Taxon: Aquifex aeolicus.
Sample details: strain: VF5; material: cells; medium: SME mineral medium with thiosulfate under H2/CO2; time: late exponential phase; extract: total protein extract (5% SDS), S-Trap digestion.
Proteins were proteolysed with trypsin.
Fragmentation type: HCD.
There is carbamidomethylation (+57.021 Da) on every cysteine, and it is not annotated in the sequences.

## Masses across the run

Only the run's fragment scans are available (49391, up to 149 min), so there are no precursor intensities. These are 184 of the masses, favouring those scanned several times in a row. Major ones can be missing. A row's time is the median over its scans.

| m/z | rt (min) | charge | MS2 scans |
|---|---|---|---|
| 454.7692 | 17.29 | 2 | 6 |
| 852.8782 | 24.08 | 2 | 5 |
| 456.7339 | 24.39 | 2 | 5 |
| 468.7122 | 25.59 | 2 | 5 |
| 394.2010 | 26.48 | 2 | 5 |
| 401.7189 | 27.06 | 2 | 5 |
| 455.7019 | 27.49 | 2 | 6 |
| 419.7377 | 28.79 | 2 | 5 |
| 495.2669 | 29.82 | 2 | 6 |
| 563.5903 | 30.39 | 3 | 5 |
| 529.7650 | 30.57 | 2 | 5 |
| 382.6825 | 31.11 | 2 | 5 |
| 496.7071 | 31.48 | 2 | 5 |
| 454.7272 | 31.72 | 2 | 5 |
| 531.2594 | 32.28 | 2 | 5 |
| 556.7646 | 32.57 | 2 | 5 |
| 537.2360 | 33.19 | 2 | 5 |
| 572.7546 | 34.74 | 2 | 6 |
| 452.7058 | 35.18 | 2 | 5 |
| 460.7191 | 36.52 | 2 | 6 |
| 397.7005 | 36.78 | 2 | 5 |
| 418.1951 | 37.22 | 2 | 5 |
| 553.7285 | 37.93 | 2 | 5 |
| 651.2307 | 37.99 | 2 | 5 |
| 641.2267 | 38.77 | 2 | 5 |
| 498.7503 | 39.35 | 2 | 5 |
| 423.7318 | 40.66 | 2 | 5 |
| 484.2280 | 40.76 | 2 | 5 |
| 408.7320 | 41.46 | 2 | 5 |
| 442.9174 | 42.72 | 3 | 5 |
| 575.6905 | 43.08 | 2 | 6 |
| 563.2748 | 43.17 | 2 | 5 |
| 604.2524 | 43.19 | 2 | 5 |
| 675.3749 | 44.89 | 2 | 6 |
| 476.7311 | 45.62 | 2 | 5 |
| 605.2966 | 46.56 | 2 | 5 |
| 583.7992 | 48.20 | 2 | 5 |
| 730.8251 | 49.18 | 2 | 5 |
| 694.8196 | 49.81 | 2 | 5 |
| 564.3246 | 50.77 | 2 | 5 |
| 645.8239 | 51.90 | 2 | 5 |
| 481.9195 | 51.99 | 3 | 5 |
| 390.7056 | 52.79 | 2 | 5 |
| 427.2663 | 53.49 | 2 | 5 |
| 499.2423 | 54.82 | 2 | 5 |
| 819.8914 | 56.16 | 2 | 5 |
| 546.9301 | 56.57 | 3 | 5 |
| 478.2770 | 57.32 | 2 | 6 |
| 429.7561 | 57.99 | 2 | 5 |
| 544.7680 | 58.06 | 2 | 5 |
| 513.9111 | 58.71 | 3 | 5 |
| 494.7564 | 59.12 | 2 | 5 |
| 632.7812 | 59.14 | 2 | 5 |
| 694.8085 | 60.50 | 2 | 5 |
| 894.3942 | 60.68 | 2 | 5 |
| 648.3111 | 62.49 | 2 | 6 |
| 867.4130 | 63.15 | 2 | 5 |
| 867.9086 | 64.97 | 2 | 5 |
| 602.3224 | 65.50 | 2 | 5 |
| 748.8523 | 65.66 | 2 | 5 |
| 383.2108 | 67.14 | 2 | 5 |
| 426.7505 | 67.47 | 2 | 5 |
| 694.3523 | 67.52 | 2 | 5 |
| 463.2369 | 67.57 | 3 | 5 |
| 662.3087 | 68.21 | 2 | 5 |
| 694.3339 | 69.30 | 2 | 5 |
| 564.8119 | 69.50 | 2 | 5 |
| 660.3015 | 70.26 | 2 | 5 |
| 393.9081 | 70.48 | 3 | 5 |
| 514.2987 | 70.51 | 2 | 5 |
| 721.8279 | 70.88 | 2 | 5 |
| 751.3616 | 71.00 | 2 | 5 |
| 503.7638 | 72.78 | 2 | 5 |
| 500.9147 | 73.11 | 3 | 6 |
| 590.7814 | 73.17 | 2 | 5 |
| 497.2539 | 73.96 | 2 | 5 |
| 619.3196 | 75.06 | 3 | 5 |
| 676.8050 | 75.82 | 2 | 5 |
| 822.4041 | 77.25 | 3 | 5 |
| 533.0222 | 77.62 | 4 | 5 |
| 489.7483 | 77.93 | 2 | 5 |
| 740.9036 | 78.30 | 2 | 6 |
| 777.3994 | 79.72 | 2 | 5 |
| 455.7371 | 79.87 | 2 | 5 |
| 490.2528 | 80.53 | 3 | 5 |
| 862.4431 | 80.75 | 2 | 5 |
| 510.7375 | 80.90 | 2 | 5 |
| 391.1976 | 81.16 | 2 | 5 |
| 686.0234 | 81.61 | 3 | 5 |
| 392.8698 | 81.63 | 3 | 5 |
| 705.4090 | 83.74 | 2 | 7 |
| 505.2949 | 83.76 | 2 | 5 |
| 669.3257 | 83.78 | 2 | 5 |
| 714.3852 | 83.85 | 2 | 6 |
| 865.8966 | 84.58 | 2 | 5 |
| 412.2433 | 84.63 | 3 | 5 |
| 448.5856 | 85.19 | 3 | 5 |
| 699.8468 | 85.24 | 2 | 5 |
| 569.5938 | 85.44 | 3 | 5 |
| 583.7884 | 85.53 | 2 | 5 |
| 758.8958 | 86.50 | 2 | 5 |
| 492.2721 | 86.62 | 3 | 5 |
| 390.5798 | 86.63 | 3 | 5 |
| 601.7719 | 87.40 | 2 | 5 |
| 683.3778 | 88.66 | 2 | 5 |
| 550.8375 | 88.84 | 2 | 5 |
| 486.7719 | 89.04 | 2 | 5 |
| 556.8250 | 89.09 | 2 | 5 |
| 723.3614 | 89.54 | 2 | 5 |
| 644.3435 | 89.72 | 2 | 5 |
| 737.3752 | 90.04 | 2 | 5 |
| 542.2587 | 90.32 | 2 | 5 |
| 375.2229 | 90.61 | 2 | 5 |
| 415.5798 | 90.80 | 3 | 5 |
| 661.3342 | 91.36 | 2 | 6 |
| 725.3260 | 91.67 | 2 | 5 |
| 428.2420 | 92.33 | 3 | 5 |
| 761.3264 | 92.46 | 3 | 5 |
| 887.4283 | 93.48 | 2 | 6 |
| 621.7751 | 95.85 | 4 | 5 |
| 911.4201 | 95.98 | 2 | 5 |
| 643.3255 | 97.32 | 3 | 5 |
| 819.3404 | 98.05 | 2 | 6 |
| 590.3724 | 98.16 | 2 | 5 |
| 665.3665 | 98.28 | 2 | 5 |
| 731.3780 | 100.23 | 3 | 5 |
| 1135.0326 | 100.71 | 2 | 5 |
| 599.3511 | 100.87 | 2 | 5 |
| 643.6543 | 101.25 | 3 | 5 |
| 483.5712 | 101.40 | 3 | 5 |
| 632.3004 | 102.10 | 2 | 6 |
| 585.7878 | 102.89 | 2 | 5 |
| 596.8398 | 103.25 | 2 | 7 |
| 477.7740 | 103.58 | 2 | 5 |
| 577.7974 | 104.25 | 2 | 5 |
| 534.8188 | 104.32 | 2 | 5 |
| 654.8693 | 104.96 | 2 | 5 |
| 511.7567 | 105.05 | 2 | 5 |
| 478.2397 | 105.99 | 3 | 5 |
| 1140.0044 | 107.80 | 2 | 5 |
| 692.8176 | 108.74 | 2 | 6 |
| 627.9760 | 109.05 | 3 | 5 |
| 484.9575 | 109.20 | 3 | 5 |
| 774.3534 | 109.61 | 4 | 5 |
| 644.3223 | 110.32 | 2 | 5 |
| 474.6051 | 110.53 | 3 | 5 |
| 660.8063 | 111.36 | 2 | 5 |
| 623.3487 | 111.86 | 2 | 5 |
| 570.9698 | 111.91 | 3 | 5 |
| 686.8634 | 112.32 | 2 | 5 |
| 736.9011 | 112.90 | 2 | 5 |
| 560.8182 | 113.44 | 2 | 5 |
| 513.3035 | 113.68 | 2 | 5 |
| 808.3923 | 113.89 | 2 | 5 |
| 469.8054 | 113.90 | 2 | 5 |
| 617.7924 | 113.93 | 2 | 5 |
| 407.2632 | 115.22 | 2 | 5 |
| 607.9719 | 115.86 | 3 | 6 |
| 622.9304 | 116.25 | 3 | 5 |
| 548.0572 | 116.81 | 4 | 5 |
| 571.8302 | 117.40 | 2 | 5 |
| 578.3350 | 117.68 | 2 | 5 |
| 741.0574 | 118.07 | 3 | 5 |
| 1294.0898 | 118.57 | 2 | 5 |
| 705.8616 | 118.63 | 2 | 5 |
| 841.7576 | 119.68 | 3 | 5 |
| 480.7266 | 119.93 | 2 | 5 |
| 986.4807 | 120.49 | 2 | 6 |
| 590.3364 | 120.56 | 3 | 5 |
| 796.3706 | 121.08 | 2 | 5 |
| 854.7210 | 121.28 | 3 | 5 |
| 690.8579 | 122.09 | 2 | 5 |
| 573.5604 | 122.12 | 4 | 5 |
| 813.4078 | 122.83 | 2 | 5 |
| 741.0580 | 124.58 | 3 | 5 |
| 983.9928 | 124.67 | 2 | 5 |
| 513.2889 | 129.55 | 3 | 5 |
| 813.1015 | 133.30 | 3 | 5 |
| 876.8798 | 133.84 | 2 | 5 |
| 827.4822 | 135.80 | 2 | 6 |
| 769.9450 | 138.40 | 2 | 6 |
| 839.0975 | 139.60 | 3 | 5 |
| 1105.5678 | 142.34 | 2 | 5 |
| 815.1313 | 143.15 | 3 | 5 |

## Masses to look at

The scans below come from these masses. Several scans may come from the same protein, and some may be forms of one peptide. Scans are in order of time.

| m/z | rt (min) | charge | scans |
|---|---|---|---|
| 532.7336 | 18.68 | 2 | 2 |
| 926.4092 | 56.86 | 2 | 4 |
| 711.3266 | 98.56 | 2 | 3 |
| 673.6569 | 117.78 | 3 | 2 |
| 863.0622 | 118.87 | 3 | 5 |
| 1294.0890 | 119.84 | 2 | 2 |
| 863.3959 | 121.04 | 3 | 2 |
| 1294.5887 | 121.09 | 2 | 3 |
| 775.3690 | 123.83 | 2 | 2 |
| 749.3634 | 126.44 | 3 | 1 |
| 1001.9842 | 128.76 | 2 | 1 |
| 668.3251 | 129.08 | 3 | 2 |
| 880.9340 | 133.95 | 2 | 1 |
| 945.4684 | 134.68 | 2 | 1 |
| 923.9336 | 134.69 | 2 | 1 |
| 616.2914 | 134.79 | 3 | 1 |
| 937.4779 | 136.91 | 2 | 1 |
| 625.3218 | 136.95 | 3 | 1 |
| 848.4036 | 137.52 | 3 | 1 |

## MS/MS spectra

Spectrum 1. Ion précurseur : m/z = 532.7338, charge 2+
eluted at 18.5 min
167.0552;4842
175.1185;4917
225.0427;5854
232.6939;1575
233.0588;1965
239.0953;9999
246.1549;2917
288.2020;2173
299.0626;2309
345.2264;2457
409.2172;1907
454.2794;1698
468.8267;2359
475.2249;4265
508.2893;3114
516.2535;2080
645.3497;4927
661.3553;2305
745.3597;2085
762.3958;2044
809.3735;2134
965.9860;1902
Candidates:
  DSGCHYVAR (confidence 0.99)
Fragment assignments: 645.3497: y5+, 175.1185: y1+, 475.2249: y8++, 508.2893: y4+, 246.1549: y2+, 345.2264: y3+

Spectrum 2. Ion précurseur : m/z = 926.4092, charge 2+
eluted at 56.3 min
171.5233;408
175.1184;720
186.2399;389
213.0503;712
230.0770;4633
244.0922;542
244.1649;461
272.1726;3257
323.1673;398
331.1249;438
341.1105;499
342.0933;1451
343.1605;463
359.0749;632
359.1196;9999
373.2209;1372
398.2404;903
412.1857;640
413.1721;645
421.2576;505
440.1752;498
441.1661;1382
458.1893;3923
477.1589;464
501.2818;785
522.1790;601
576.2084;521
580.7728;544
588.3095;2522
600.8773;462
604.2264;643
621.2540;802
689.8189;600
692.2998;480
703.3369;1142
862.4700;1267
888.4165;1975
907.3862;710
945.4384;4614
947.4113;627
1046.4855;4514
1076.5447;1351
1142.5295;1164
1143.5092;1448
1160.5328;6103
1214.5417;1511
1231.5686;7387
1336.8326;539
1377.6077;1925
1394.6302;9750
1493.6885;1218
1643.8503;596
Candidates:
  DNEVYANTGGQDSGATPR (confidence 0.99)
Fragment assignments: 359.1196: b3+, 1394.6302: y14+, 1231.5686: y13+, 1160.5328: y12+, 230.0770: b2+, 945.4384: y10+, 1046.4855: y11+, 458.1893: b4+, 272.1726: y2+, 588.3095: y6+, 888.4165: y9+, 1377.6077: y14-NH3+, 1214.5417: y13-NH3+, 342.0933: b3-NH3+, 1143.5092: y12-NH3+, 441.1661: b4-NH3+, 373.2209: y3+, 1493.6885: y15+, 1142.5295: y12-H2O+, 703.3369: y7+, 621.2540: b5+, 501.2818: y5+, 175.1184: y1+, 213.0503: b2-NH3+, 907.3862: b8+, 604.2264: b5-NH3+, 580.7728: y12++, 244.0922: int(NE), 341.1105: b3-H2O+, 440.1752: b4-H2O+, 343.1605: int(NEV), 331.1249: a3+

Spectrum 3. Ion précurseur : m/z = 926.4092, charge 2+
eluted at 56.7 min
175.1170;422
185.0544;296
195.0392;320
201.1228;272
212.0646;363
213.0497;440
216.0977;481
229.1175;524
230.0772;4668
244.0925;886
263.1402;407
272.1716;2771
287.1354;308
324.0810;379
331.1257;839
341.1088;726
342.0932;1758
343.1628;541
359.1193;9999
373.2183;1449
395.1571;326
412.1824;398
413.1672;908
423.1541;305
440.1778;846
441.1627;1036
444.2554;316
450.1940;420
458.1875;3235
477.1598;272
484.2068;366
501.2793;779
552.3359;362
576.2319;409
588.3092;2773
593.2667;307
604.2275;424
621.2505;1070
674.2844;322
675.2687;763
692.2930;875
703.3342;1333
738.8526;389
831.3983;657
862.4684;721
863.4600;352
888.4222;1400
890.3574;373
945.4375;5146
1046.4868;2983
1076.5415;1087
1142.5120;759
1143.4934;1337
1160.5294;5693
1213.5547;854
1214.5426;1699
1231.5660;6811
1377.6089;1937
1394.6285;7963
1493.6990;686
Same precursor as scan 2 and at about the same time. The peaks in common include that scan's y7+, y9+, y10+, y11+, y12+, y13+, y14+ and y15+.
Candidates:
  DNEVYANTGGQDSGATPR (confidence 0.99)
Fragment assignments: 359.1193: b3+, 1394.6285: y14+, 1231.5660: y13+, 1160.5294: y12+, 945.4375: y10+, 230.0772: b2+, 458.1875: b4+, 1046.4868: y11+, 588.3092: y6+, 272.1716: y2+, 1377.6089: y14-NH3+, 342.0932: b3-NH3+, 1214.5426: y13-NH3+, 373.2183: y3+, 888.4222: y9+, 1143.4934: y12-NH3+, 703.3342: y7+, 621.2505: b5+, 441.1627: b4-NH3+, 244.0925: int(NE), 692.2930: b6+, 1213.5547: y13-H2O+, 440.1778: b4-H2O+, 331.1257: a3+, 501.2793: y5+, 1142.5120: y12-H2O+, 341.1088: b3-H2O+, 1493.6990: y15+, 831.3983: y8+, 343.1628: int(NEV), 229.1175: int(EV), 216.0977: int(NT), 213.0497: b2-NH3+, 604.2275: b5-NH3+, 175.1170: y1+, 263.1402: int(VY), 890.3574: b8-NH3+, 212.0646: b2-H2O+, 674.2844: b6-H2O+, 444.2554: y4+, 287.1354: int(ANT), 201.1228: int(EV-CO)

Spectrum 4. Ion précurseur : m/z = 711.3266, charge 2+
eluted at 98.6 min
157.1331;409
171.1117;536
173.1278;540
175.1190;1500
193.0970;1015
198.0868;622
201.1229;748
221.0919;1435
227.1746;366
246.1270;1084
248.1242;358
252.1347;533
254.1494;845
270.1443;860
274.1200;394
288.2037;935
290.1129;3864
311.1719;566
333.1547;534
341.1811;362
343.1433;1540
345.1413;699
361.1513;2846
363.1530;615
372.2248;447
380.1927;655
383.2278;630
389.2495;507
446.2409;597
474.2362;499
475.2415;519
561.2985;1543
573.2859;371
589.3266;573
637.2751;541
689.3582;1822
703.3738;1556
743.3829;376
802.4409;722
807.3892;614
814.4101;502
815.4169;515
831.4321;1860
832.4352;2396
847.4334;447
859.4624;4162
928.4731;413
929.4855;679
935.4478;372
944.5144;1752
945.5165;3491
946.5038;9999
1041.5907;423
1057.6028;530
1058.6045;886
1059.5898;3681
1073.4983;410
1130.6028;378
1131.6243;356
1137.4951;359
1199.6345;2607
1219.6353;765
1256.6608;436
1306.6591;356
Candidates:
  GLNSDQGLWEM(+15.99)R (confidence 0.55)
  anything else (confidence 0.45)
Fragment assignments: 175.1190: y1+, 807.3892: y6+, 637.2751: y4+, 171.1117: b2+, 1073.4983: y9-CH4SO+, 743.3829: y6-CH4SO+, 935.4478: y7+, 1137.4951: y9+

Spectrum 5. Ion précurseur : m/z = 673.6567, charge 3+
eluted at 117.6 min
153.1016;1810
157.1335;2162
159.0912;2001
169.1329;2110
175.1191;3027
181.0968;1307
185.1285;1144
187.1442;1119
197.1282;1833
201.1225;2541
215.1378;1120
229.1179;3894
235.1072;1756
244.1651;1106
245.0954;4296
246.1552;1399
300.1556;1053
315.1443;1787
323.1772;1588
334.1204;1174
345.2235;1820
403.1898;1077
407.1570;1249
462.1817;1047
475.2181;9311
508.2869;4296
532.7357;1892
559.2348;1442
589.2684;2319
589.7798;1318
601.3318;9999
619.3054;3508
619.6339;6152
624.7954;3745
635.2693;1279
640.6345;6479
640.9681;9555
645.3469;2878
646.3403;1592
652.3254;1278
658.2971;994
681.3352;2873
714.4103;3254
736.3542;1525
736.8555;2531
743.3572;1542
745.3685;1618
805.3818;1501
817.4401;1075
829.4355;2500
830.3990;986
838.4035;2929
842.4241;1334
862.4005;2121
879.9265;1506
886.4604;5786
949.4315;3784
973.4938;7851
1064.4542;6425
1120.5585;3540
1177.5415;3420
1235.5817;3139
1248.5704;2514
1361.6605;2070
Relative to scan 1, the neutral mass is about 954.50 Da heavier. The peaks in common include that scan's y1+, y2+, y3+, y4+, y5+ and y8++.
Candidates:
  VPM(+15.99)WQLAIDSGCHYVAR (confidence 0.99)
Fragment assignments: 640.9681: y16+++ isotope, 475.2181: y8++, 640.6345: y16+++, 1064.4542: y9+, 245.0954: int(PM(+15.99)), 508.2869: y4+, 229.1179: int(ID), 949.4315: y8+, 624.7954: y11++, 1177.5415: y10+, 175.1191: y1+, 838.4035: y14++, 645.3469: y5+, 681.3352: y12++, 201.1225: int(ID-CO), 736.8555: y13-NH3++, 1248.5704: y11+, 589.2684: y10++, 157.1335: int(LA-CO), 862.4005: y7+, 169.1329: a2+, 1361.6605: y12+, 159.0912: imm W, 532.7357: y9++, 197.1282: b2+, 345.2235: y3+, 315.1443: int(WQ), 745.3685: y13++, 323.1772: y5++, 743.3572: int(PM(+15.99)WQLA), 736.3542: y13-H2O++, 805.3818: y6+, 559.2348: int(PM(+15.99)WQ), 246.1552: y2+, 842.4241: b7+, 652.3254: precursor-CH4SO+++, 334.1204: int(M(+15.99)W), 185.1285: int(LA), 403.1898: y6++, 300.1556: int(AID), 462.1817: int(M(+15.99)WQ), 658.2971: b5+

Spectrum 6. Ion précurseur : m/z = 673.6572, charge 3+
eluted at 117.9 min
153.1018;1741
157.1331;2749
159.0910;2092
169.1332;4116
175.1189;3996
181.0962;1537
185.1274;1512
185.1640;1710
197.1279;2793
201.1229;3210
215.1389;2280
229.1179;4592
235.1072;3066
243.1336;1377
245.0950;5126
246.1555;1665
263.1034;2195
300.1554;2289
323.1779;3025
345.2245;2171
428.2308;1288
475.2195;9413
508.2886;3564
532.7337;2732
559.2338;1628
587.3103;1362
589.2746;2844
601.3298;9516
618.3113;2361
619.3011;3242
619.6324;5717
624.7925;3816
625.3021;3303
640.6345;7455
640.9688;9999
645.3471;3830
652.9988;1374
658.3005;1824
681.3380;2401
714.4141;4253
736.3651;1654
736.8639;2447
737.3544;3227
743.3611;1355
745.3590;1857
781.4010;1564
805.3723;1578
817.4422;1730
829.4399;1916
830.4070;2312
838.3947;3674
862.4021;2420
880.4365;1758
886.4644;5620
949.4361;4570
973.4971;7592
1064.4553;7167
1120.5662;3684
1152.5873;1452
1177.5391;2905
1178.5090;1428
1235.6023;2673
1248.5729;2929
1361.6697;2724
Same precursor as scan 5 and at about the same time. The peaks in common include that scan's y10++, y11+, y11++, y12+, y12++, y13++, y14++ and y16+++.
Candidates:
  VPM(+15.99)WQLAIDSGCHYVAR (confidence 0.99)
Fragment assignments: 640.9688: y16+++ isotope, 475.2195: y8++, 640.6345: y16+++, 1064.4553: y9+, 245.0950: int(PM(+15.99)), 229.1179: int(ID), 949.4361: y8+, 169.1332: a2+, 175.1189: y1+, 645.3471: y5+, 624.7925: y11++, 838.3947: y14++, 508.2886: y4+, 201.1229: int(ID-CO), 323.1779: y5++, 1248.5729: y11+, 1177.5391: y10+, 589.2746: y10++, 197.1279: b2+, 157.1331: int(LA-CO), 532.7337: y9++, 1361.6697: y12+, 736.8639: y13-H2O++ isotope, 862.4021: y7+, 681.3380: y12++, 300.1554: int(AID), 345.2245: y3+, 159.0910: imm W, 745.3590: y13++, 658.3005: b5+, 246.1555: y2+, 736.3651: y13-H2O++, 559.2338: int(PM(+15.99)WQ), 805.3723: y6+, 185.1274: int(LA), 428.2308: int(WQL)

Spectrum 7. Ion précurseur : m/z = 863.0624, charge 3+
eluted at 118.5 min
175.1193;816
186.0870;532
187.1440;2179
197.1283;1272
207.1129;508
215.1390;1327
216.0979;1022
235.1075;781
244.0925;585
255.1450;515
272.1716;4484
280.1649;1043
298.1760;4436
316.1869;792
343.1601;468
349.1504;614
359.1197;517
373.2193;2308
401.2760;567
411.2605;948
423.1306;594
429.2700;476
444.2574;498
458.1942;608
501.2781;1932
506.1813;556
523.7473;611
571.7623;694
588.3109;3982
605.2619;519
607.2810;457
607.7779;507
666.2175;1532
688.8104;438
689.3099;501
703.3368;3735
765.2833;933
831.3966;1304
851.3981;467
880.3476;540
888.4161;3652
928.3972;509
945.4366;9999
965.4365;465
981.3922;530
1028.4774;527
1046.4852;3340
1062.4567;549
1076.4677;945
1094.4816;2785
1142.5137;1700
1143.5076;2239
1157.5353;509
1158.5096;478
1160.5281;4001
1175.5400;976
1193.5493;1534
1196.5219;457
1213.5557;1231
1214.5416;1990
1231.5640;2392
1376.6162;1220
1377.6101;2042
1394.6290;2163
Relative to scan 2, the neutral mass is about 735.36 Da heavier. Shared peaks include that scan's y6+, y7+, y9+, y10+, y11+, y12+, y13+ and y14+. Shifted by that mass: scan 2's b2+ to 965.4365 (b8+ here), b3+ to 1094.4816 (b9+ here), b4+ to 1193.5493 (b10+ here).
Candidates:
  ITTICFDNEVYANTGGQDSGATPR (confidence 0.99)
Fragment assignments: 945.4366: y10+, 272.1716: y2+, 298.1760: b3-H2O+, 1160.5281: y12+, 588.3109: y6+, 703.3368: y7+, 888.4161: y9+, 1046.4852: y11+, 1094.4816: b9+, 1231.5640: y13+, 373.2193: y3+, 1143.5076: y12-NH3+, 187.1440: a2+, 1394.6290: y14+, 1377.6101: y14-NH3+, 1214.5416: y13-NH3+, 501.2781: y5+, 1142.5137: y12-H2O+, 1193.5493: b10+, 215.1390: b2+, 831.3966: y8+, 197.1283: b2-H2O+, 1213.5557: y13-H2O+, 1376.6162: y14-H2O+, 216.0979: int(NT), 1175.5400: b10-H2O+, 411.2605: b4-H2O+, 1076.4677: b9-H2O+, 175.1193: y1+, 316.1869: b3+, 235.1075: int(YA), 571.7623: y12-H2O++, 349.1504: int(YAN), 523.7473: y11++, 423.1306: int(CFD), 244.0925: int(NE), 401.2760: a4+, 186.0870: int(AN), 1028.4774: y11-H2O+, 359.1197: int(DNE), 255.1450: y2-NH3+, 207.1129: int(YA-CO), 607.7779: y13-NH3++, 689.3099: y14-NH3++, 444.2574: y4+, 429.2700: b4+, 343.1601: int(NEV), 851.3981: b7+, 965.4365: b8+, 607.2810: y13-H2O++, 688.8104: y14-H2O++

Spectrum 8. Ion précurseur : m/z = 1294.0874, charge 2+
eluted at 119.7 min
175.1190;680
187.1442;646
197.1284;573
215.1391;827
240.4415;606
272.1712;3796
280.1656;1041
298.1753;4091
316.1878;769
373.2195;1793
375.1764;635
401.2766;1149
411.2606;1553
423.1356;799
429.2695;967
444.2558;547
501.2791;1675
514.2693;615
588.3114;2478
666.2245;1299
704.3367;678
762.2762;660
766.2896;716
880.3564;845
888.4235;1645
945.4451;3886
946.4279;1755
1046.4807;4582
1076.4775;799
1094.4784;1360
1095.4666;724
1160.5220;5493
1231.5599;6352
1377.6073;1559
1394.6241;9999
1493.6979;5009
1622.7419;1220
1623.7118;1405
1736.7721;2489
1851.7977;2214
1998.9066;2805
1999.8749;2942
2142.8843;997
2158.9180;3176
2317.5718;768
The same neutral mass as scan 7, in a different charge state. Recurring here: that scan's y5+, y6+, y9+, y10+, y11+, y12+, y13+ and y14+.
Candidates:
  ITTICFDNEVYANTGGQDSGATPR (confidence 0.99)
Fragment assignments: 1394.6241: y14+, 1231.5599: y13+, 1160.5220: y12+, 1493.6979: y15+, 1046.4807: y11+, 298.1753: b3-H2O+, 945.4451: y10+, 272.1712: y2+, 2158.9180: y20+, 1999.8749: b18+, 1998.9066: y19+, 1736.7721: y17+, 588.3114: y6+, 1851.7977: y18+, 373.2195: y3+, 501.2791: y5+, 888.4235: y9+, 1377.6073: y14-NH3+, 411.2606: b4-H2O+, 1094.4784: b9+, 1622.7419: y16+, 401.2766: a4+, 429.2695: b4+, 215.1391: b2+, 1076.4775: b9-H2O+, 423.1356: int(CFD), 316.1878: b3+, 175.1190: y1+, 187.1442: a2+, 197.1284: b2-H2O+, 444.2558: y4+

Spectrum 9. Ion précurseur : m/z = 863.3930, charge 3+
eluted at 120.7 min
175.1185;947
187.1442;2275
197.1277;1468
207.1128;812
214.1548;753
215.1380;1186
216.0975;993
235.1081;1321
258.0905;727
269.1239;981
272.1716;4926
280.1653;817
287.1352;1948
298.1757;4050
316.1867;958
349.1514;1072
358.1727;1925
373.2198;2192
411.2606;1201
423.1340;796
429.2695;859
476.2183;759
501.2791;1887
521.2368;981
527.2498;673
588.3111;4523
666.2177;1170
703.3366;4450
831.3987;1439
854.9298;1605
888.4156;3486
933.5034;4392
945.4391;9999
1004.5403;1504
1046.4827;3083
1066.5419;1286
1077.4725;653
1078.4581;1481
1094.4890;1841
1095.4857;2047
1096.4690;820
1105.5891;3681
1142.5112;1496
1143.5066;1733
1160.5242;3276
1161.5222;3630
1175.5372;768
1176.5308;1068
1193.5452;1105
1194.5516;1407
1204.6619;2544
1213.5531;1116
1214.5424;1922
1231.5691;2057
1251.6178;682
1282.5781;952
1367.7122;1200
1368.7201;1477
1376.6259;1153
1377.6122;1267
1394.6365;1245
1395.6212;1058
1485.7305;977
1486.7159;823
Candidates:
  ITTICFDNEVYANTGGQDSGATPR via the M+1 peak (confidence 0.85)
  anything else (confidence 0.15)
Fragment assignments: 945.4391: y10+, 272.1716: y2+, 588.3111: y6+, 703.3366: y7+, 298.1757: b3-H2O+, 1161.5222: y12+ isotope, 888.4156: y9+, 1160.5242: y12+, 1046.4827: y11+, 187.1442: a2+, 373.2198: y3+, 1231.5691: y13+, 1095.4857: b9+ isotope, 287.1352: int(ANT), 1214.5424: y13-NH3+, 501.2791: y5+, 1094.4890: b9+, 1143.5066: y12-NH3+, 1142.5112: y12-H2O+, 197.1277: b2-H2O+, 831.3987: y8+, 1194.5516: b10+ isotope, 235.1081: int(YA), 1377.6122: y14-NH3+, 1394.6365: y14+, 411.2606: b4-H2O+, 215.1380: b2+, 1376.6259: y14-H2O+, 1213.5531: y13-H2O+, 1193.5452: b10+, 349.1514: int(YAN), 1176.5308: b10-NH3+, 216.0975: int(NT), 269.1239: int(ANT-H2O), 316.1867: b3+, 175.1185: y1+, 429.2695: b4+, 207.1128: int(YA-CO), 423.1340: int(CFD), 1175.5372: b10-H2O+, 476.2183: int(TTIC), 1077.4725: b9-NH3+

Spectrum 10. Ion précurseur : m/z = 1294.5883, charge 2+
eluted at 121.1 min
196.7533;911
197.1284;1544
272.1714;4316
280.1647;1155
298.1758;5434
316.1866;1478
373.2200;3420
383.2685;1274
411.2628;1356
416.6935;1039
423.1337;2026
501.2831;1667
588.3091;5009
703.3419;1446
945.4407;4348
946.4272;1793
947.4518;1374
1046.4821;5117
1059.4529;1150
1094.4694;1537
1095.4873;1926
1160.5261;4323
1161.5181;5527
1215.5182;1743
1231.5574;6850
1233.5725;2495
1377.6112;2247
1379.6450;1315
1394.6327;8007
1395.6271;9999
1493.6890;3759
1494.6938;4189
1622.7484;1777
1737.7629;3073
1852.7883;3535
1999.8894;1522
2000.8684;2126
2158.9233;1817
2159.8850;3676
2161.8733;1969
Relative to scan 7, the neutral mass is about 1.00 Da heavier. Shared peaks include scan 7's y5+, y6+, y7+, y10+, y11+, y12+, y13+ and y14+. Shifted by that mass: scan 7's b9+ to 1095.4873.
Candidates:
  ITTICFDN(+0.98)EVYANTGGQDSGATPR (confidence 0.95)
Fragment assignments: 1395.6271: y14+ isotope, 1394.6327: y14+, 1231.5574: y13+, 298.1758: b3-H2O+, 1046.4821: y11+, 588.3091: y6+, 945.4407: y10+, 1160.5261: y12+, 272.1714: y2+, 1494.6938: y15+ isotope, 1493.6890: y15+, 2159.8850: y20+, 1852.7883: y18+, 373.2200: y3+, 1737.7629: y17+, 1377.6112: y14-NH3+, 2000.8684: b18+, 423.1337: int(CFD), 1095.4873: b9+, 1622.7484: y16+, 501.2831: y5+, 197.1284: b2-H2O+, 1999.8894: y19+, 316.1866: b3+, 703.3419: y7+, 411.2628: b4-H2O+

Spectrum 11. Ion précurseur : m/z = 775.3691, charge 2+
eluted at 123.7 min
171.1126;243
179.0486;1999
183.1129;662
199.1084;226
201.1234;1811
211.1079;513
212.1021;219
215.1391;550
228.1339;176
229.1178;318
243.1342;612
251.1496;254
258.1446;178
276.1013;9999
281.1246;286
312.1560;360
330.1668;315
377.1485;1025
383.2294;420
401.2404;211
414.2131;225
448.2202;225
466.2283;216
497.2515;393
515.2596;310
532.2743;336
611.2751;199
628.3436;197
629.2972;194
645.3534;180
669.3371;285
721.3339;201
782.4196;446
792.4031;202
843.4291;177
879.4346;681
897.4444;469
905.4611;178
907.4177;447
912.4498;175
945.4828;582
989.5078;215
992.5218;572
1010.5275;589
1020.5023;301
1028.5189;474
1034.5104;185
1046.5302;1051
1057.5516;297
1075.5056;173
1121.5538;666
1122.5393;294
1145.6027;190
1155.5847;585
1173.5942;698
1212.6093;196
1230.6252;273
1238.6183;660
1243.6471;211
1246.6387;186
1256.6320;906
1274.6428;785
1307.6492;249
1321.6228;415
Candidates:
  EVGPTYIHLYTPC (confidence 0.99)
Fragment assignments: 276.1013: y2+, 179.0486: y1+, 201.1234: a2+, 377.1485: y3+, 1256.6320: b11-H2O+, 1274.6428: b11+, 1173.5942: b10+, 879.4346: b8-H2O+, 1010.5275: b9+, 1155.5847: b10-H2O+, 992.5218: b9-H2O+, 211.1079: b2-H2O+, 897.4444: b8+, 1321.6228: y11+, 229.1178: b2+, 515.2596: int(TYIH), 251.1496: int(IH), 171.1126: int(PT-CO), 199.1084: int(PT), 414.2131: int(YIH), 466.2283: b5-H2O+, 629.2972: b6-H2O+, 1145.6027: a10+, 1246.6387: a11+, 258.1446: a3+

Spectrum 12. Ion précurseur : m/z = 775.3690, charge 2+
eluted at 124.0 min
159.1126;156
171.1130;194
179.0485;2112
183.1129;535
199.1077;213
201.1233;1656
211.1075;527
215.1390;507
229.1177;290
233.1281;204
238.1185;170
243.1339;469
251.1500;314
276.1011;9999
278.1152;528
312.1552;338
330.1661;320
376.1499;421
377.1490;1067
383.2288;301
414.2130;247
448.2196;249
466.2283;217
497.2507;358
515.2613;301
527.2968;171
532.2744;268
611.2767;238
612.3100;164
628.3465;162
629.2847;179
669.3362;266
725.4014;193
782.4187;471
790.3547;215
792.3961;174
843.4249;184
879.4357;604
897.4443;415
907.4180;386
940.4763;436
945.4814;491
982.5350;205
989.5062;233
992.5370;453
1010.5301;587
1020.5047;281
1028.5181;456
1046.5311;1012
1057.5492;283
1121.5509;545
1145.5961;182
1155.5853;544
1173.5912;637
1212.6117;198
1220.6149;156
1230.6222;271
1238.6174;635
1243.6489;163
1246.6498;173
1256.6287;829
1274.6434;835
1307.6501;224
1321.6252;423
Same precursor as scan 11 and at about the same time. Recurring here: scan 11's b8+, b9+, b10+, b11+, y1+, y2+, y3+ and y11+.
Candidates:
  EVGPTYIHLYTPC (confidence 0.99)
Fragment assignments: 276.1011: y2+, 179.0485: y1+, 201.1233: a2+, 377.1490: y3+, 1274.6434: b11+, 1256.6287: b11-H2O+, 1173.5912: b10+, 879.4357: b8-H2O+, 1010.5301: b9+, 1155.5853: b10-H2O+, 211.1075: b2-H2O+, 1321.6252: y11+, 897.4443: b8+, 251.1500: int(IH), 515.2613: int(TYIH), 229.1177: b2+, 414.2130: int(YIH), 466.2283: b5-H2O+, 790.3547: y6+, 199.1077: int(PT), 982.5350: a9+, 171.1130: int(PT-CO), 725.4014: int(PTYIHL), 1145.5961: a10+, 1246.6498: a11+, 527.2968: int(YIHL), 612.3100: int(PTYIH)

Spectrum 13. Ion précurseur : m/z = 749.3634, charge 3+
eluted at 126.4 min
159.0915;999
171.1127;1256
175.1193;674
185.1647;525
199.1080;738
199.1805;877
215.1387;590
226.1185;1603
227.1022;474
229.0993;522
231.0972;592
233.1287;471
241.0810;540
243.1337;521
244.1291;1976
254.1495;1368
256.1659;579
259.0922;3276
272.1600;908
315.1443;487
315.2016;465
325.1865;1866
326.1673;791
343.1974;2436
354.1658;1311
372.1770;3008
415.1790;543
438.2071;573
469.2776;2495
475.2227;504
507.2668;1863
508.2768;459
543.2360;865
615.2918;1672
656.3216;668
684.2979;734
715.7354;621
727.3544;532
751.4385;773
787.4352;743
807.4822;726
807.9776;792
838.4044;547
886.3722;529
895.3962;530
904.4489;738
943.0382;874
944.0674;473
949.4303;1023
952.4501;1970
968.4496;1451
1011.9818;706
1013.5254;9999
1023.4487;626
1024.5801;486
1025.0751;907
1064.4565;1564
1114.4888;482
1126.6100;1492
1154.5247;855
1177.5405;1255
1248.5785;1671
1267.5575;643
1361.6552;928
Against scan 6, the neutral mass is about 227.12 Da heavier. Recurring here: scan 6's y1+, y8+, y8++, y9+, y10+, y11+, y12+ and y14++.
Candidates:
  DKVPMWQLAIDSGCHYVAR (confidence 0.99)
Fragment assignments: 343.1974: b3+, 244.1291: b2+, 952.4501: y16++, 325.1865: b3-H2O+, 1248.5785: y11+, 226.1185: b2-H2O+, 1064.4565: y9+, 1177.5405: y10+, 949.4303: y8+, 159.0915: imm W, 1361.6552: y12+, 543.2360: int(PMWQ), 326.1673: b3-NH3+, 175.1193: y1+, 656.3216: int(PMWQL), 838.4044: y14++, 415.1790: int(PMW), 727.3544: int(PMWQLA), 475.2227: y8++, 227.1022: b2-NH3+, 315.2016: a3+

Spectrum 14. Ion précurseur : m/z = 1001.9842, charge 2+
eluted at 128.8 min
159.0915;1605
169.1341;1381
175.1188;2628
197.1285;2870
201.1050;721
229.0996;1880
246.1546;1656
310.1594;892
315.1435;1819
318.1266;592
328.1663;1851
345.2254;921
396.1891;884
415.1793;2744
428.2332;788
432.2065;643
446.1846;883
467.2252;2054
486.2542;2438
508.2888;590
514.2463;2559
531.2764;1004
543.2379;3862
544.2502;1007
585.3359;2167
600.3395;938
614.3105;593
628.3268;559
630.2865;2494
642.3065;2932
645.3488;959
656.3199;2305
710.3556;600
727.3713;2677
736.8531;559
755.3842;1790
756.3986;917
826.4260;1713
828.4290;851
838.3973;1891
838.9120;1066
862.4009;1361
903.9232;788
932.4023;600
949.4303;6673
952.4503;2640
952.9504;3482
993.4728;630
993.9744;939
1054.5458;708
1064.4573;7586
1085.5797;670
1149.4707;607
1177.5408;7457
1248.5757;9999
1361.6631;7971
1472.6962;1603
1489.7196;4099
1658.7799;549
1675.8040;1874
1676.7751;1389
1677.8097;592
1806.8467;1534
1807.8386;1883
Against scan 5, the neutral mass is about 15.99 Da lighter. Shared peaks include that scan's y5+, y7+, y8+, y9+, y10+, y11+, y12+ and y14++. Shifted by that mass: that scan's b5+ to 642.3065, b7+ to 826.4260.
Candidates:
  VPMWQLAIDSGCHYVAR (confidence 0.99)
Fragment assignments: 1248.5757: y11+, 1361.6631: y12+, 1064.4573: y9+, 1177.5408: y10+, 949.4303: y8+, 1489.7196: y13+, 543.2379: int(PMWQ), 952.9504: y16++ isotope, 642.3065: b5+, 197.1285: b2+, 415.1793: int(PMW), 952.4503: y16++, 175.1188: y1+, 514.2463: b4+, 486.2542: a4+, 656.3199: int(PMWQL), 838.3973: y14++, 1807.8386: y15+ isotope, 229.0996: int(PM), 1675.8040: y14+, 328.1663: b3+, 315.1435: int(WQ), 755.3842: b6+, 826.4260: b7+, 246.1546: y2+, 159.0915: imm W, 1472.6962: y13-NH3+, 1806.8467: y15+, 169.1341: a2+, 862.4009: y7+, 645.3488: y5+, 993.9744: precursor-NH3++ isotope, 345.2254: y3+, 310.1594: b3-H2O+, 446.1846: int(MWQ), 903.9232: y15++, 201.1050: int(PM-CO), 1054.5458: b9+, 993.4728: precursor-NH3++, 932.4023: y8-NH3+, 614.3105: a5+, 318.1266: int(MW), 508.2888: y4+, 628.3268: y5-NH3+, 736.8531: y13-NH3++, 1658.7799: y14-NH3+

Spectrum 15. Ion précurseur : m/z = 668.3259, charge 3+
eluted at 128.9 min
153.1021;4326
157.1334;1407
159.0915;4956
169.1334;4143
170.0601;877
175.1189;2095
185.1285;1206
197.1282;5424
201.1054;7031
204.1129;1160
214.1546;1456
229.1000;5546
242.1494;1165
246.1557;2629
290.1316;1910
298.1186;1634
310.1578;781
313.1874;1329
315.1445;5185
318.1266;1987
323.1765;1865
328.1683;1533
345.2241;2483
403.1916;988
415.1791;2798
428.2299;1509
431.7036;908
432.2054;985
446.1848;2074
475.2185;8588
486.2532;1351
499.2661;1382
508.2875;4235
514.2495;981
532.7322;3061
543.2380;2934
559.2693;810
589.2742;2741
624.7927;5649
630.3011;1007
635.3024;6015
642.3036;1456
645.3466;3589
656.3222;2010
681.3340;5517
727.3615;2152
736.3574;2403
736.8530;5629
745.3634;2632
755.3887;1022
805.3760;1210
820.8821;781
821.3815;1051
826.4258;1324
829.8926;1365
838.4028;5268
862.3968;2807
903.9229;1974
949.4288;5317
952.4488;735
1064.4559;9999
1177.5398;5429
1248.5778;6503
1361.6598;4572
Same neutral mass as scan 14, in a different charge state and at about the same time. The peaks in common include scan 14's y8+, y9+, y10+, y11+, y12+, y14++, y15++ and y16++.
Candidates:
  VPMWQLAIDSGCHYVAR (confidence 0.99)
Fragment assignments: 1064.4559: y9+, 475.2185: y8++, 201.1054: int(PM-CO), 1248.5778: y11+, 635.3024: y16+++, 624.7927: y11++, 736.8530: y13-NH3++, 229.1000: int(PM), 681.3340: y12++, 1177.5398: y10+, 197.1282: b2+, 949.4288: y8+, 838.4028: y14++, 315.1445: int(WQ), 159.0915: imm W, 1361.6598: y12+, 508.2875: y4+, 169.1334: a2+, 645.3466: y5+, 532.7322: y9++, 543.2380: int(PMWQ), 862.3968: y7+, 415.1791: int(PMW), 589.2742: y10++, 745.3634: y13++, 246.1557: y2+, 345.2241: y3+, 736.3574: y13-H2O++, 727.3615: int(PMWQLA), 175.1189: y1+, 446.1848: int(MWQ), 656.3222: int(PMWQL), 318.1266: int(MW), 903.9229: y15++, 290.1316: int(MW-CO), 323.1765: y5++, 328.1683: b3+, 428.2299: int(WQL), 214.1546: int(QL-CO), 642.3036: b5+, 157.1334: int(LA-CO), 499.2661: int(WQLA), 486.2532: a4+, 313.1874: int(QLA), 826.4258: b7+, 805.3760: y6+, 185.1285: int(LA), 242.1494: int(QL), 755.3887: b6+, 403.1916: y6++, 432.2054: y7++ isotope, 514.2495: b4+, 431.7036: y7++, 559.2693: y14+++, 310.1578: b3-H2O+, 952.4488: y16++

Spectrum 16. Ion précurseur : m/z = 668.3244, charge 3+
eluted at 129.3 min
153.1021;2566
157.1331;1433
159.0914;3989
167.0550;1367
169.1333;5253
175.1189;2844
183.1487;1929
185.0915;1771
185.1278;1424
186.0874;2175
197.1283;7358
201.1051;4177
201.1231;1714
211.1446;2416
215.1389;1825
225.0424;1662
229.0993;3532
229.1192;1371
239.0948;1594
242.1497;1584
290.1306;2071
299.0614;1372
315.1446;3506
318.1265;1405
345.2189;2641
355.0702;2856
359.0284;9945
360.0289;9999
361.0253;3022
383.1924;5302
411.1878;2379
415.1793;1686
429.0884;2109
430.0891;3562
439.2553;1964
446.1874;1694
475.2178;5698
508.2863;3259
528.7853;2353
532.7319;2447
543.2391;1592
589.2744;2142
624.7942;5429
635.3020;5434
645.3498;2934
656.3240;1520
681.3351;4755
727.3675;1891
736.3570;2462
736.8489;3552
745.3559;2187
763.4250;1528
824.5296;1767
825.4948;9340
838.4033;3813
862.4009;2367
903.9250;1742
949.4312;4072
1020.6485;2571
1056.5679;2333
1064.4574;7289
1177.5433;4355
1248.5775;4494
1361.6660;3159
Same neutral mass as scan 14, at another charge and at about the same time. Shared peaks include that scan's y7+, y8+, y9+, y10+, y11+, y12+, y14++ and y15++.
Candidates:
  VPMWQLAIDSGCHYVAR (confidence 0.99)
Fragment assignments: 197.1283: b2+, 1064.4574: y9+, 475.2178: y8++, 635.3020: y16+++, 624.7942: y11++, 169.1333: a2+, 681.3351: y12++, 1248.5775: y11+, 1177.5433: y10+, 201.1051: int(PM-CO), 949.4312: y8+, 159.0914: imm W, 838.4033: y14++, 736.8489: y13-NH3++, 229.0993: int(PM), 315.1446: int(WQ), 508.2863: y4+, 1361.6660: y12+, 645.3498: y5+, 175.1189: y1+, 736.3570: y13-H2O++, 532.7319: y9++, 862.4009: y7+, 589.2744: y10++, 290.1306: int(MW-CO), 903.9250: y15++, 201.1231: int(ID-CO), 446.1874: int(MWQ), 415.1793: int(PMW), 543.2391: int(PMWQ), 242.1497: int(QL), 656.3240: int(PMWQL), 157.1331: int(LA-CO), 185.1278: int(LA), 318.1265: int(MW), 229.1192: int(ID)

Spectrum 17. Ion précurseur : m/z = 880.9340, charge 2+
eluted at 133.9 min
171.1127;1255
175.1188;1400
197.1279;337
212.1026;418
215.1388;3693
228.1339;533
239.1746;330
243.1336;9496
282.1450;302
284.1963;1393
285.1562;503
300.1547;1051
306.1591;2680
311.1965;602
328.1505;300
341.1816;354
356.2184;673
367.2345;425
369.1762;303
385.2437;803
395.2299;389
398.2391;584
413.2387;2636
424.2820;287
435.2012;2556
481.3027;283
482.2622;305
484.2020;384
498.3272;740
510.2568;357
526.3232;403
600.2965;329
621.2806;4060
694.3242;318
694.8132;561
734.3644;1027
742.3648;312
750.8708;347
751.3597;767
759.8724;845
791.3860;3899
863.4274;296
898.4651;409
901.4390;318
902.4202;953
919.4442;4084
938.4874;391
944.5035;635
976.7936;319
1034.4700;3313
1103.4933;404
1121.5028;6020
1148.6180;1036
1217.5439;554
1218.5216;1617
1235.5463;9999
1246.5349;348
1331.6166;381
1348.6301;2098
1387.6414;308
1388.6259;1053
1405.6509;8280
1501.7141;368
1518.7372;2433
Candidates:
  LEIGLNSDQGLWEMR (confidence 0.99)
Fragment assignments: 1235.5463: y10+, 243.1336: b2+, 1405.6509: y12+, 1121.5028: y9+, 919.4442: y7+, 621.2806: y4+, 791.3860: y6+, 215.1388: a2+, 1034.4700: y8+, 306.1591: y2+, 413.2387: b4+, 435.2012: y3+, 1518.7372: y13+, 1348.6301: y11+, 1218.5216: y10-NH3+, 175.1188: y1+, 284.1963: int(IGL), 171.1127: int(IG), 1388.6259: y12-NH3+, 300.1547: int(EIG), 734.3644: y5+, 902.4202: y7-NH3+, 759.8724: y13++, 385.2437: a4+, 751.3597: y13-NH3++, 498.3272: a5+, 356.2184: b3+, 398.2391: int(IGLN), 694.8132: y12-NH3++, 1217.5439: y10-H2O+, 228.1339: int(LN), 285.1562: int(GLN), 1103.4933: y9-H2O+, 526.3232: b5+, 395.2299: b4-H2O+, 1501.7141: y13-NH3+, 750.8708: y13-H2O++, 694.3242: y12-H2O++, 901.4390: y7-H2O+, 1387.6414: y12-H2O+, 282.1450: int(EIG-H2O)

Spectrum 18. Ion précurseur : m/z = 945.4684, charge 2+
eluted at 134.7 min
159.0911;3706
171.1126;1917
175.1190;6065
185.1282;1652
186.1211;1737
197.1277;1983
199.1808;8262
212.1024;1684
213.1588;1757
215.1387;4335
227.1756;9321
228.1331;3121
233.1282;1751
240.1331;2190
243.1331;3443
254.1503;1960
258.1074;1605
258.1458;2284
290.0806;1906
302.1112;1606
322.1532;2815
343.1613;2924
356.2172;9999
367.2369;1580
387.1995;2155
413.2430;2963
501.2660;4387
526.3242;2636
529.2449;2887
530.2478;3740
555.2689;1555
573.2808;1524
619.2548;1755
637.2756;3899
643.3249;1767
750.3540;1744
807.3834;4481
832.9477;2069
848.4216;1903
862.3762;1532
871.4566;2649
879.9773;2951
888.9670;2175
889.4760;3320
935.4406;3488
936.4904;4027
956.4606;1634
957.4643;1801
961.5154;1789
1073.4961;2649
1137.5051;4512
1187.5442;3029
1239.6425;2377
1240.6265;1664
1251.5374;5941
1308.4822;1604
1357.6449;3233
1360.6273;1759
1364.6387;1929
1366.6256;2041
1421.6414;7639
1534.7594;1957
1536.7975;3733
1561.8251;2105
Against scan 17, this peptide measures about 129.07 Da heavier. Shared peaks include that scan's y1+. Shifted by that mass: scan 17's y4+ to 750.3540 (y5+ here), y10+ to 1364.6387 (y11+ here).
Candidates:
  ILEIGLNSDQGLWEM(+15.99)R (confidence 0.90)
Fragment assignments: 356.2172: b3+, 227.1756: b2+, 199.1808: a2+, 1421.6414: y12+, 175.1190: y1+, 1251.5374: y10+, 1137.5051: y9+, 807.3834: y6+, 215.1387: int(LE-CO), 637.2756: y4+, 159.0911: imm W, 935.4406: y7+, 243.1331: int(LE), 1357.6449: y12-CH4SO+, 228.1331: int(LN), 1187.5442: y10-CH4SO+, 413.2430: int(LEIG), 322.1532: y2+, 1073.4961: y9-CH4SO+, 526.3242: b5+, 387.1995: y3-CH4SO+, 1534.7594: y13+, 1364.6387: y11+, 171.1126: int(IG), 619.2548: y4-H2O+, 750.3540: y5+, 573.2808: y4-CH4SO+

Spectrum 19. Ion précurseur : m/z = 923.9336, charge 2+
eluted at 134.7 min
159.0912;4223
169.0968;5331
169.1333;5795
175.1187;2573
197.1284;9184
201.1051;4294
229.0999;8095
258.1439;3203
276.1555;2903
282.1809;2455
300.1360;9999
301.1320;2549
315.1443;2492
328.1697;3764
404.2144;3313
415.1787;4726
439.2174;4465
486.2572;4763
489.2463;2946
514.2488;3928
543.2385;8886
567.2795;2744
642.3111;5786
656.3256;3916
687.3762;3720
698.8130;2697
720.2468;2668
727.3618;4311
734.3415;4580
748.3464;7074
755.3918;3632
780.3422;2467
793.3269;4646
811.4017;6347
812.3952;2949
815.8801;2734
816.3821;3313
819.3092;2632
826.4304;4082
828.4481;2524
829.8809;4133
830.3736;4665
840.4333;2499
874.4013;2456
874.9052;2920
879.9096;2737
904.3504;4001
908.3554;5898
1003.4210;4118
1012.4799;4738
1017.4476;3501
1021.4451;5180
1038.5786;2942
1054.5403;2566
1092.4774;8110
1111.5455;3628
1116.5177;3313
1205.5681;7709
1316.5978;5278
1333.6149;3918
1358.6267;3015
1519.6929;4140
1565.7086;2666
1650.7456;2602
Against scan 16, this peptide measures about 156.10 Da lighter. The peaks in common include that scan's b2+. Shifted by that mass: scan 16's y5+ to 489.2463 (y4+ here), y8+ to 793.3269 (y7+ here), y9+ to 908.3554 (y8+ here), y10+ to 1021.4451 (y9+ here), y11+ to 1092.4774 (y10+ here).
Candidates:
  VPMWQLAIDSGCHYVA (confidence 0.99)
Fragment assignments: 197.1284: b2+, 543.2385: int(PMWQ), 1092.4774: y10+, 229.0999: int(PM), 1205.5681: y11+, 748.3464: b13++, 908.3554: y8+, 169.1333: a2+, 642.3111: b5+, 1316.5978: y12-NH3+, 1021.4451: y9+, 486.2572: a4+, 415.1787: int(PMW), 793.3269: y7+, 727.3618: int(PMWQLA), 201.1051: int(PM-CO), 159.0912: imm W, 1519.6929: y13+, 829.8809: b14++, 1003.4210: y9-H2O+, 826.4304: b7+, 514.2488: b4+, 1333.6149: y12+, 656.3256: int(PMWQL), 328.1697: b3+, 755.3918: b6+, 1358.6267: b12+, 489.2463: y4+, 874.9052: y15++ isotope, 1650.7456: y14+, 1054.5403: b9+, 301.1320: int(HY), 315.1443: int(WQ), 874.4013: y15++

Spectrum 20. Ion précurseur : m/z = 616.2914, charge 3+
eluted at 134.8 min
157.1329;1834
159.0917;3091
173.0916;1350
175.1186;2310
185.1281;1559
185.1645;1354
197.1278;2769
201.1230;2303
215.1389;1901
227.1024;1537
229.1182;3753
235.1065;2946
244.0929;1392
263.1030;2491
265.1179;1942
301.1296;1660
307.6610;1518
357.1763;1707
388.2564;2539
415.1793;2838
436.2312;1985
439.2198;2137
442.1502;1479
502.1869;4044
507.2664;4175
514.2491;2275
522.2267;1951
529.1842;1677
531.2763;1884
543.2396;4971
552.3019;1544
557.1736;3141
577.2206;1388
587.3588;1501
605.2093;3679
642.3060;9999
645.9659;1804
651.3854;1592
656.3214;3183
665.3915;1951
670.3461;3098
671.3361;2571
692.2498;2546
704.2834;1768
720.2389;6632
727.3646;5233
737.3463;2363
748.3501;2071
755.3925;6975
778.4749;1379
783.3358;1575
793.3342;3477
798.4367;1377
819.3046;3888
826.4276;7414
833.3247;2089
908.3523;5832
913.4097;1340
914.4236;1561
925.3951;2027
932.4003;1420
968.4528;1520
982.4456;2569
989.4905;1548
The same neutral mass as scan 19, at another charge and at about the same time. Shared peaks include that scan's b2+, b4+, b5+, b6+, b7+, b13++, y7+ and y8+.
Candidates:
  VPMWQLAIDSGCHYVA (confidence 0.99)
Fragment assignments: 642.3060: b5+, 826.4276: b7+, 755.3925: b6+, 908.3523: y8+, 727.3646: int(PMWQLA), 543.2396: int(PMWQ), 793.3342: y7+, 656.3214: int(PMWQL), 159.0917: imm W, 415.1793: int(PMW), 197.1278: b2+, 514.2491: b4+, 748.3501: b13++, 442.1502: int(SGCH), 798.4367: a7+

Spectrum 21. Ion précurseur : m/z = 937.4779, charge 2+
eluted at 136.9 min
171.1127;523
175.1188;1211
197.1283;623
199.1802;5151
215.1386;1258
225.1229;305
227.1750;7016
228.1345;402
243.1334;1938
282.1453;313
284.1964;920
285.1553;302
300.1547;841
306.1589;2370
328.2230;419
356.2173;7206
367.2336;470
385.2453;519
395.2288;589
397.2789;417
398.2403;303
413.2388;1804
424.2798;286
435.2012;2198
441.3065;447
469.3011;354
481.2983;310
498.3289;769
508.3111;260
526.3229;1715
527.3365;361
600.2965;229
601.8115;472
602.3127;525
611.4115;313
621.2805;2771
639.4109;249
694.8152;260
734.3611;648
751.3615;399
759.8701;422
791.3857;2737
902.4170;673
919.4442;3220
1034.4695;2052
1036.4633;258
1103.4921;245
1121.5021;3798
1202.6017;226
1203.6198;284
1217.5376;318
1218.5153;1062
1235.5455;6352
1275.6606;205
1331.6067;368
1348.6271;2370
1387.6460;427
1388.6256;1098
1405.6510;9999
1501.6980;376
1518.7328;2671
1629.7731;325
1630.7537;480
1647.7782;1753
Against scan 18, this peptide measures about 15.98 Da lighter. Shared peaks include scan 18's b2+, b3+, b5+ and y1+. Shifted by that mass: that scan's y4+ to 621.2805, y5+ to 734.3611, y6+ to 791.3857, y7+ to 919.4442, y9+ to 1121.5021.
Candidates:
  ILEIGLNSDQGLWEMR (confidence 0.99)
Fragment assignments: 1405.6510: y12+, 356.2173: b3+, 227.1750: b2+, 1235.5455: y10+, 199.1802: a2+, 1121.5021: y9+, 919.4442: y7+, 621.2805: y4+, 791.3857: y6+, 1518.7328: y13+, 306.1589: y2+, 1348.6271: y11+, 435.2012: y3+, 1034.4695: y8+, 243.1334: int(LE), 413.2388: int(LEIG), 1647.7782: y14+, 526.3229: b5+, 215.1386: int(LE-CO), 175.1188: y1+, 1388.6256: y12-NH3+, 1218.5153: y10-NH3+, 284.1964: int(IGL), 300.1547: int(EIG), 498.3289: a5+, 902.4170: y7-NH3+, 734.3611: y5+, 171.1127: int(IG), 1630.7537: y14-NH3+, 441.3065: a4+, 1387.6460: y12-H2O+, 759.8701: y13++, 328.2230: a3+, 228.1345: int(LN), 751.3615: y13-NH3++, 1501.6980: y13-NH3+, 1331.6067: y11-NH3+, 469.3011: b4+, 1629.7731: y14-H2O+, 1217.5376: y10-H2O+, 282.1453: int(EIG-H2O), 611.4115: a6+, 225.1229: int(LE-H2O), 398.2403: int(IGLN), 285.1553: int(GLN), 694.8152: y12-NH3++, 508.3111: b5-H2O+, 639.4109: b6+, 1103.4921: y9-H2O+

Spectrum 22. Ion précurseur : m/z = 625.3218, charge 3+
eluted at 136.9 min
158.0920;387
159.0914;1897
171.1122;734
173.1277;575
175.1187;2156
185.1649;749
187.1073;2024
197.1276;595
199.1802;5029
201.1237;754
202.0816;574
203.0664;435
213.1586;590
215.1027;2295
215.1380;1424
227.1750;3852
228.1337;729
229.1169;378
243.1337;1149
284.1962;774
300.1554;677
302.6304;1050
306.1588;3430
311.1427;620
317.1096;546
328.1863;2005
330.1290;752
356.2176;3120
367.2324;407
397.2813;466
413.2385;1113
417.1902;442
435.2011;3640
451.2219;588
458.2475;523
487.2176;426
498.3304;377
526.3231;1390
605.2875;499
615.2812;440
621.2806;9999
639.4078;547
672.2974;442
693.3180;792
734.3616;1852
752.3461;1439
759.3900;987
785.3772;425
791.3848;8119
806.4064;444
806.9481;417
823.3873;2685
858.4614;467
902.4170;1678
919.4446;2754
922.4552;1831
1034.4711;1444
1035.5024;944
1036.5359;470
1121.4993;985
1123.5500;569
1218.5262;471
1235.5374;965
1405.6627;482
The same neutral mass as scan 21, at another charge and at about the same time. The peaks in common include that scan's y4+, y5+, y6+, y7+, y8+, y9+, y10+ and y12+.
Candidates:
  ILEIGLNSDQGLWEMR (confidence 0.99)
Fragment assignments: 621.2806: y4+, 791.3848: y6+, 199.1802: a2+, 227.1750: b2+, 435.2011: y3+, 306.1588: y2+, 356.2176: b3+, 919.4446: y7+, 175.1187: y1+, 159.0914: imm W, 734.3616: y5+, 902.4170: y7-NH3+, 1034.4711: y8+, 215.1380: int(LE-CO), 526.3231: b5+, 243.1337: int(LE), 413.2385: int(LEIG), 302.6304: y4-NH3++, 1121.4993: y9+, 1235.5374: y10+, 284.1962: int(IGL), 171.1122: int(IG), 228.1337: int(LN), 300.1554: int(EIG), 311.1427: y4++, 451.2219: y7-H2O++, 202.0816: int(NS), 639.4078: b6+, 317.1096: int(NSD), 1405.6627: y12+, 1218.5262: y10-NH3+, 417.1902: y3-H2O+, 203.0664: int(SD), 158.0920: y1-NH3+, 498.3304: a5+

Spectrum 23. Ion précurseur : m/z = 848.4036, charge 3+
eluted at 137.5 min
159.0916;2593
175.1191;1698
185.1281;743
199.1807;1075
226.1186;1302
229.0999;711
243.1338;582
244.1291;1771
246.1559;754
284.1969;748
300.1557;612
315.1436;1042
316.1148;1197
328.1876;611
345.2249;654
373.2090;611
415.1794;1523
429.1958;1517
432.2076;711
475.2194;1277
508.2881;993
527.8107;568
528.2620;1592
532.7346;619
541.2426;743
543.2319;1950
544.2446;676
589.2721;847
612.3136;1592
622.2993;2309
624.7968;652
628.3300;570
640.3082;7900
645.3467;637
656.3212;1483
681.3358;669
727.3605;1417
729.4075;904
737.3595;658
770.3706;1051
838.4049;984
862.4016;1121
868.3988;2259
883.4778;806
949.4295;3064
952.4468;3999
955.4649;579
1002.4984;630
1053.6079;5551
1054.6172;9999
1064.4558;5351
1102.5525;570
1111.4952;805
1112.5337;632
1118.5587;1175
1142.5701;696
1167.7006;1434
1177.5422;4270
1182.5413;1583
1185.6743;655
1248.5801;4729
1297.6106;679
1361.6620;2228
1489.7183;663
Against scan 13, this peptide measures about 297.12 Da heavier. Shared peaks include that scan's y8+, y8++, y9+, y10+, y11+, y12+, y14++ and y16++. Shifted by that mass: that scan's b2+ to 541.2426 (b4+ here), b3+ to 640.3082 (b5+ here).
Candidates:
  (-17.03)-QWDKVPMWQLAIDSGCHYVAR (confidence 0.99)
Fragment assignments: 640.3082: b5+, 1064.4558: y9+, 1248.5801: y11+, 1177.5422: y10+, 952.4468: y16++, 949.4295: y8+, 159.0916: imm W, 622.2993: b5-H2O+, 868.3988: b7+, 1361.6620: y12+, 244.1291: int(DK), 175.1191: y1+, 612.3136: a5+, 1182.5413: b9+, 415.1794: int(PMW), 656.3212: int(PMWQL), 727.3605: int(PMWQLA), 475.2194: y8++, 862.4016: y7+, 315.1436: int(WQ), 508.2881: y4+, 838.4049: y14++, 589.2721: y10++, 246.1559: y2+, 185.1281: int(LA), 541.2426: b4+, 229.0999: int(PM), 681.3358: y12++, 1489.7183: y13+, 737.3595: b6+, 345.2249: y3+, 624.7968: y11++, 645.3467: y5+, 532.7346: y9++, 300.1557: int(AID)

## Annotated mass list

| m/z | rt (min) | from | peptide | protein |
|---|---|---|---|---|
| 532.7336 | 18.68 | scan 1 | DSGCHYVAR | forB1 |
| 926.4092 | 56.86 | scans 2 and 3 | DNEVYANTGGQDSGATPR | forB1 |
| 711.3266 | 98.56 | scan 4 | GLNSDQGLWEM(+15.99)R (uncertain) | forB1, if the peptide is right |
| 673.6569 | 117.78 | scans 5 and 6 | VPM(+15.99)WQLAIDSGCHYVAR | forB1 |
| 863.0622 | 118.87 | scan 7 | ITTICFDNEVYANTGGQDSGATPR | forB1 |
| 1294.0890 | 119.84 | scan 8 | ITTICFDNEVYANTGGQDSGATPR | forB1 |
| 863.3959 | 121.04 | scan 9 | ITTICFDNEVYANTGGQDSGATPR via the M+1 peak | forB1 |
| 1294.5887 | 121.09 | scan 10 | ITTICFDN(+0.98)EVYANTGGQDSGATPR | forB1 |
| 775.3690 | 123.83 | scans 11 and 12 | EVGPTYIHLYTPC | forB1 |
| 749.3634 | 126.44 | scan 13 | DKVPMWQLAIDSGCHYVAR | forB1 |
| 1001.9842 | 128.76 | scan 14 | VPMWQLAIDSGCHYVAR | forB1 |
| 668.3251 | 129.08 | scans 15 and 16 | VPMWQLAIDSGCHYVAR | forB1 |
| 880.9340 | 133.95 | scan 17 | LEIGLNSDQGLWEMR | forB1 |
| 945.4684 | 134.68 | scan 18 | ILEIGLNSDQGLWEM(+15.99)R | forB1 |
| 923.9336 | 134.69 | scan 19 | VPMWQLAIDSGCHYVA | forB1 |
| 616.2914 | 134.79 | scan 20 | VPMWQLAIDSGCHYVA | forB1 |
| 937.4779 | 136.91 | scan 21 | ILEIGLNSDQGLWEMR | forB1 |
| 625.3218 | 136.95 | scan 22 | ILEIGLNSDQGLWEMR | forB1 |
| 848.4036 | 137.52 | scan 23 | (-17.03)-QWDKVPMWQLAIDSGCHYVAR | forB1 |

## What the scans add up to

- Scans 1, 2, 3, 5, 6, 7, 8, 9, 10, 11, 12, 13, 14, 15, 16, 17, 18, 19, 20, 21, 22 and 23: 10 peptides of Ferredoxin oxidoreductase beta subunit (forB1, O67255). These scans cover residues 151-174, 186-206 and 228-256 of its 286 residues. Scan 4 may belong here too.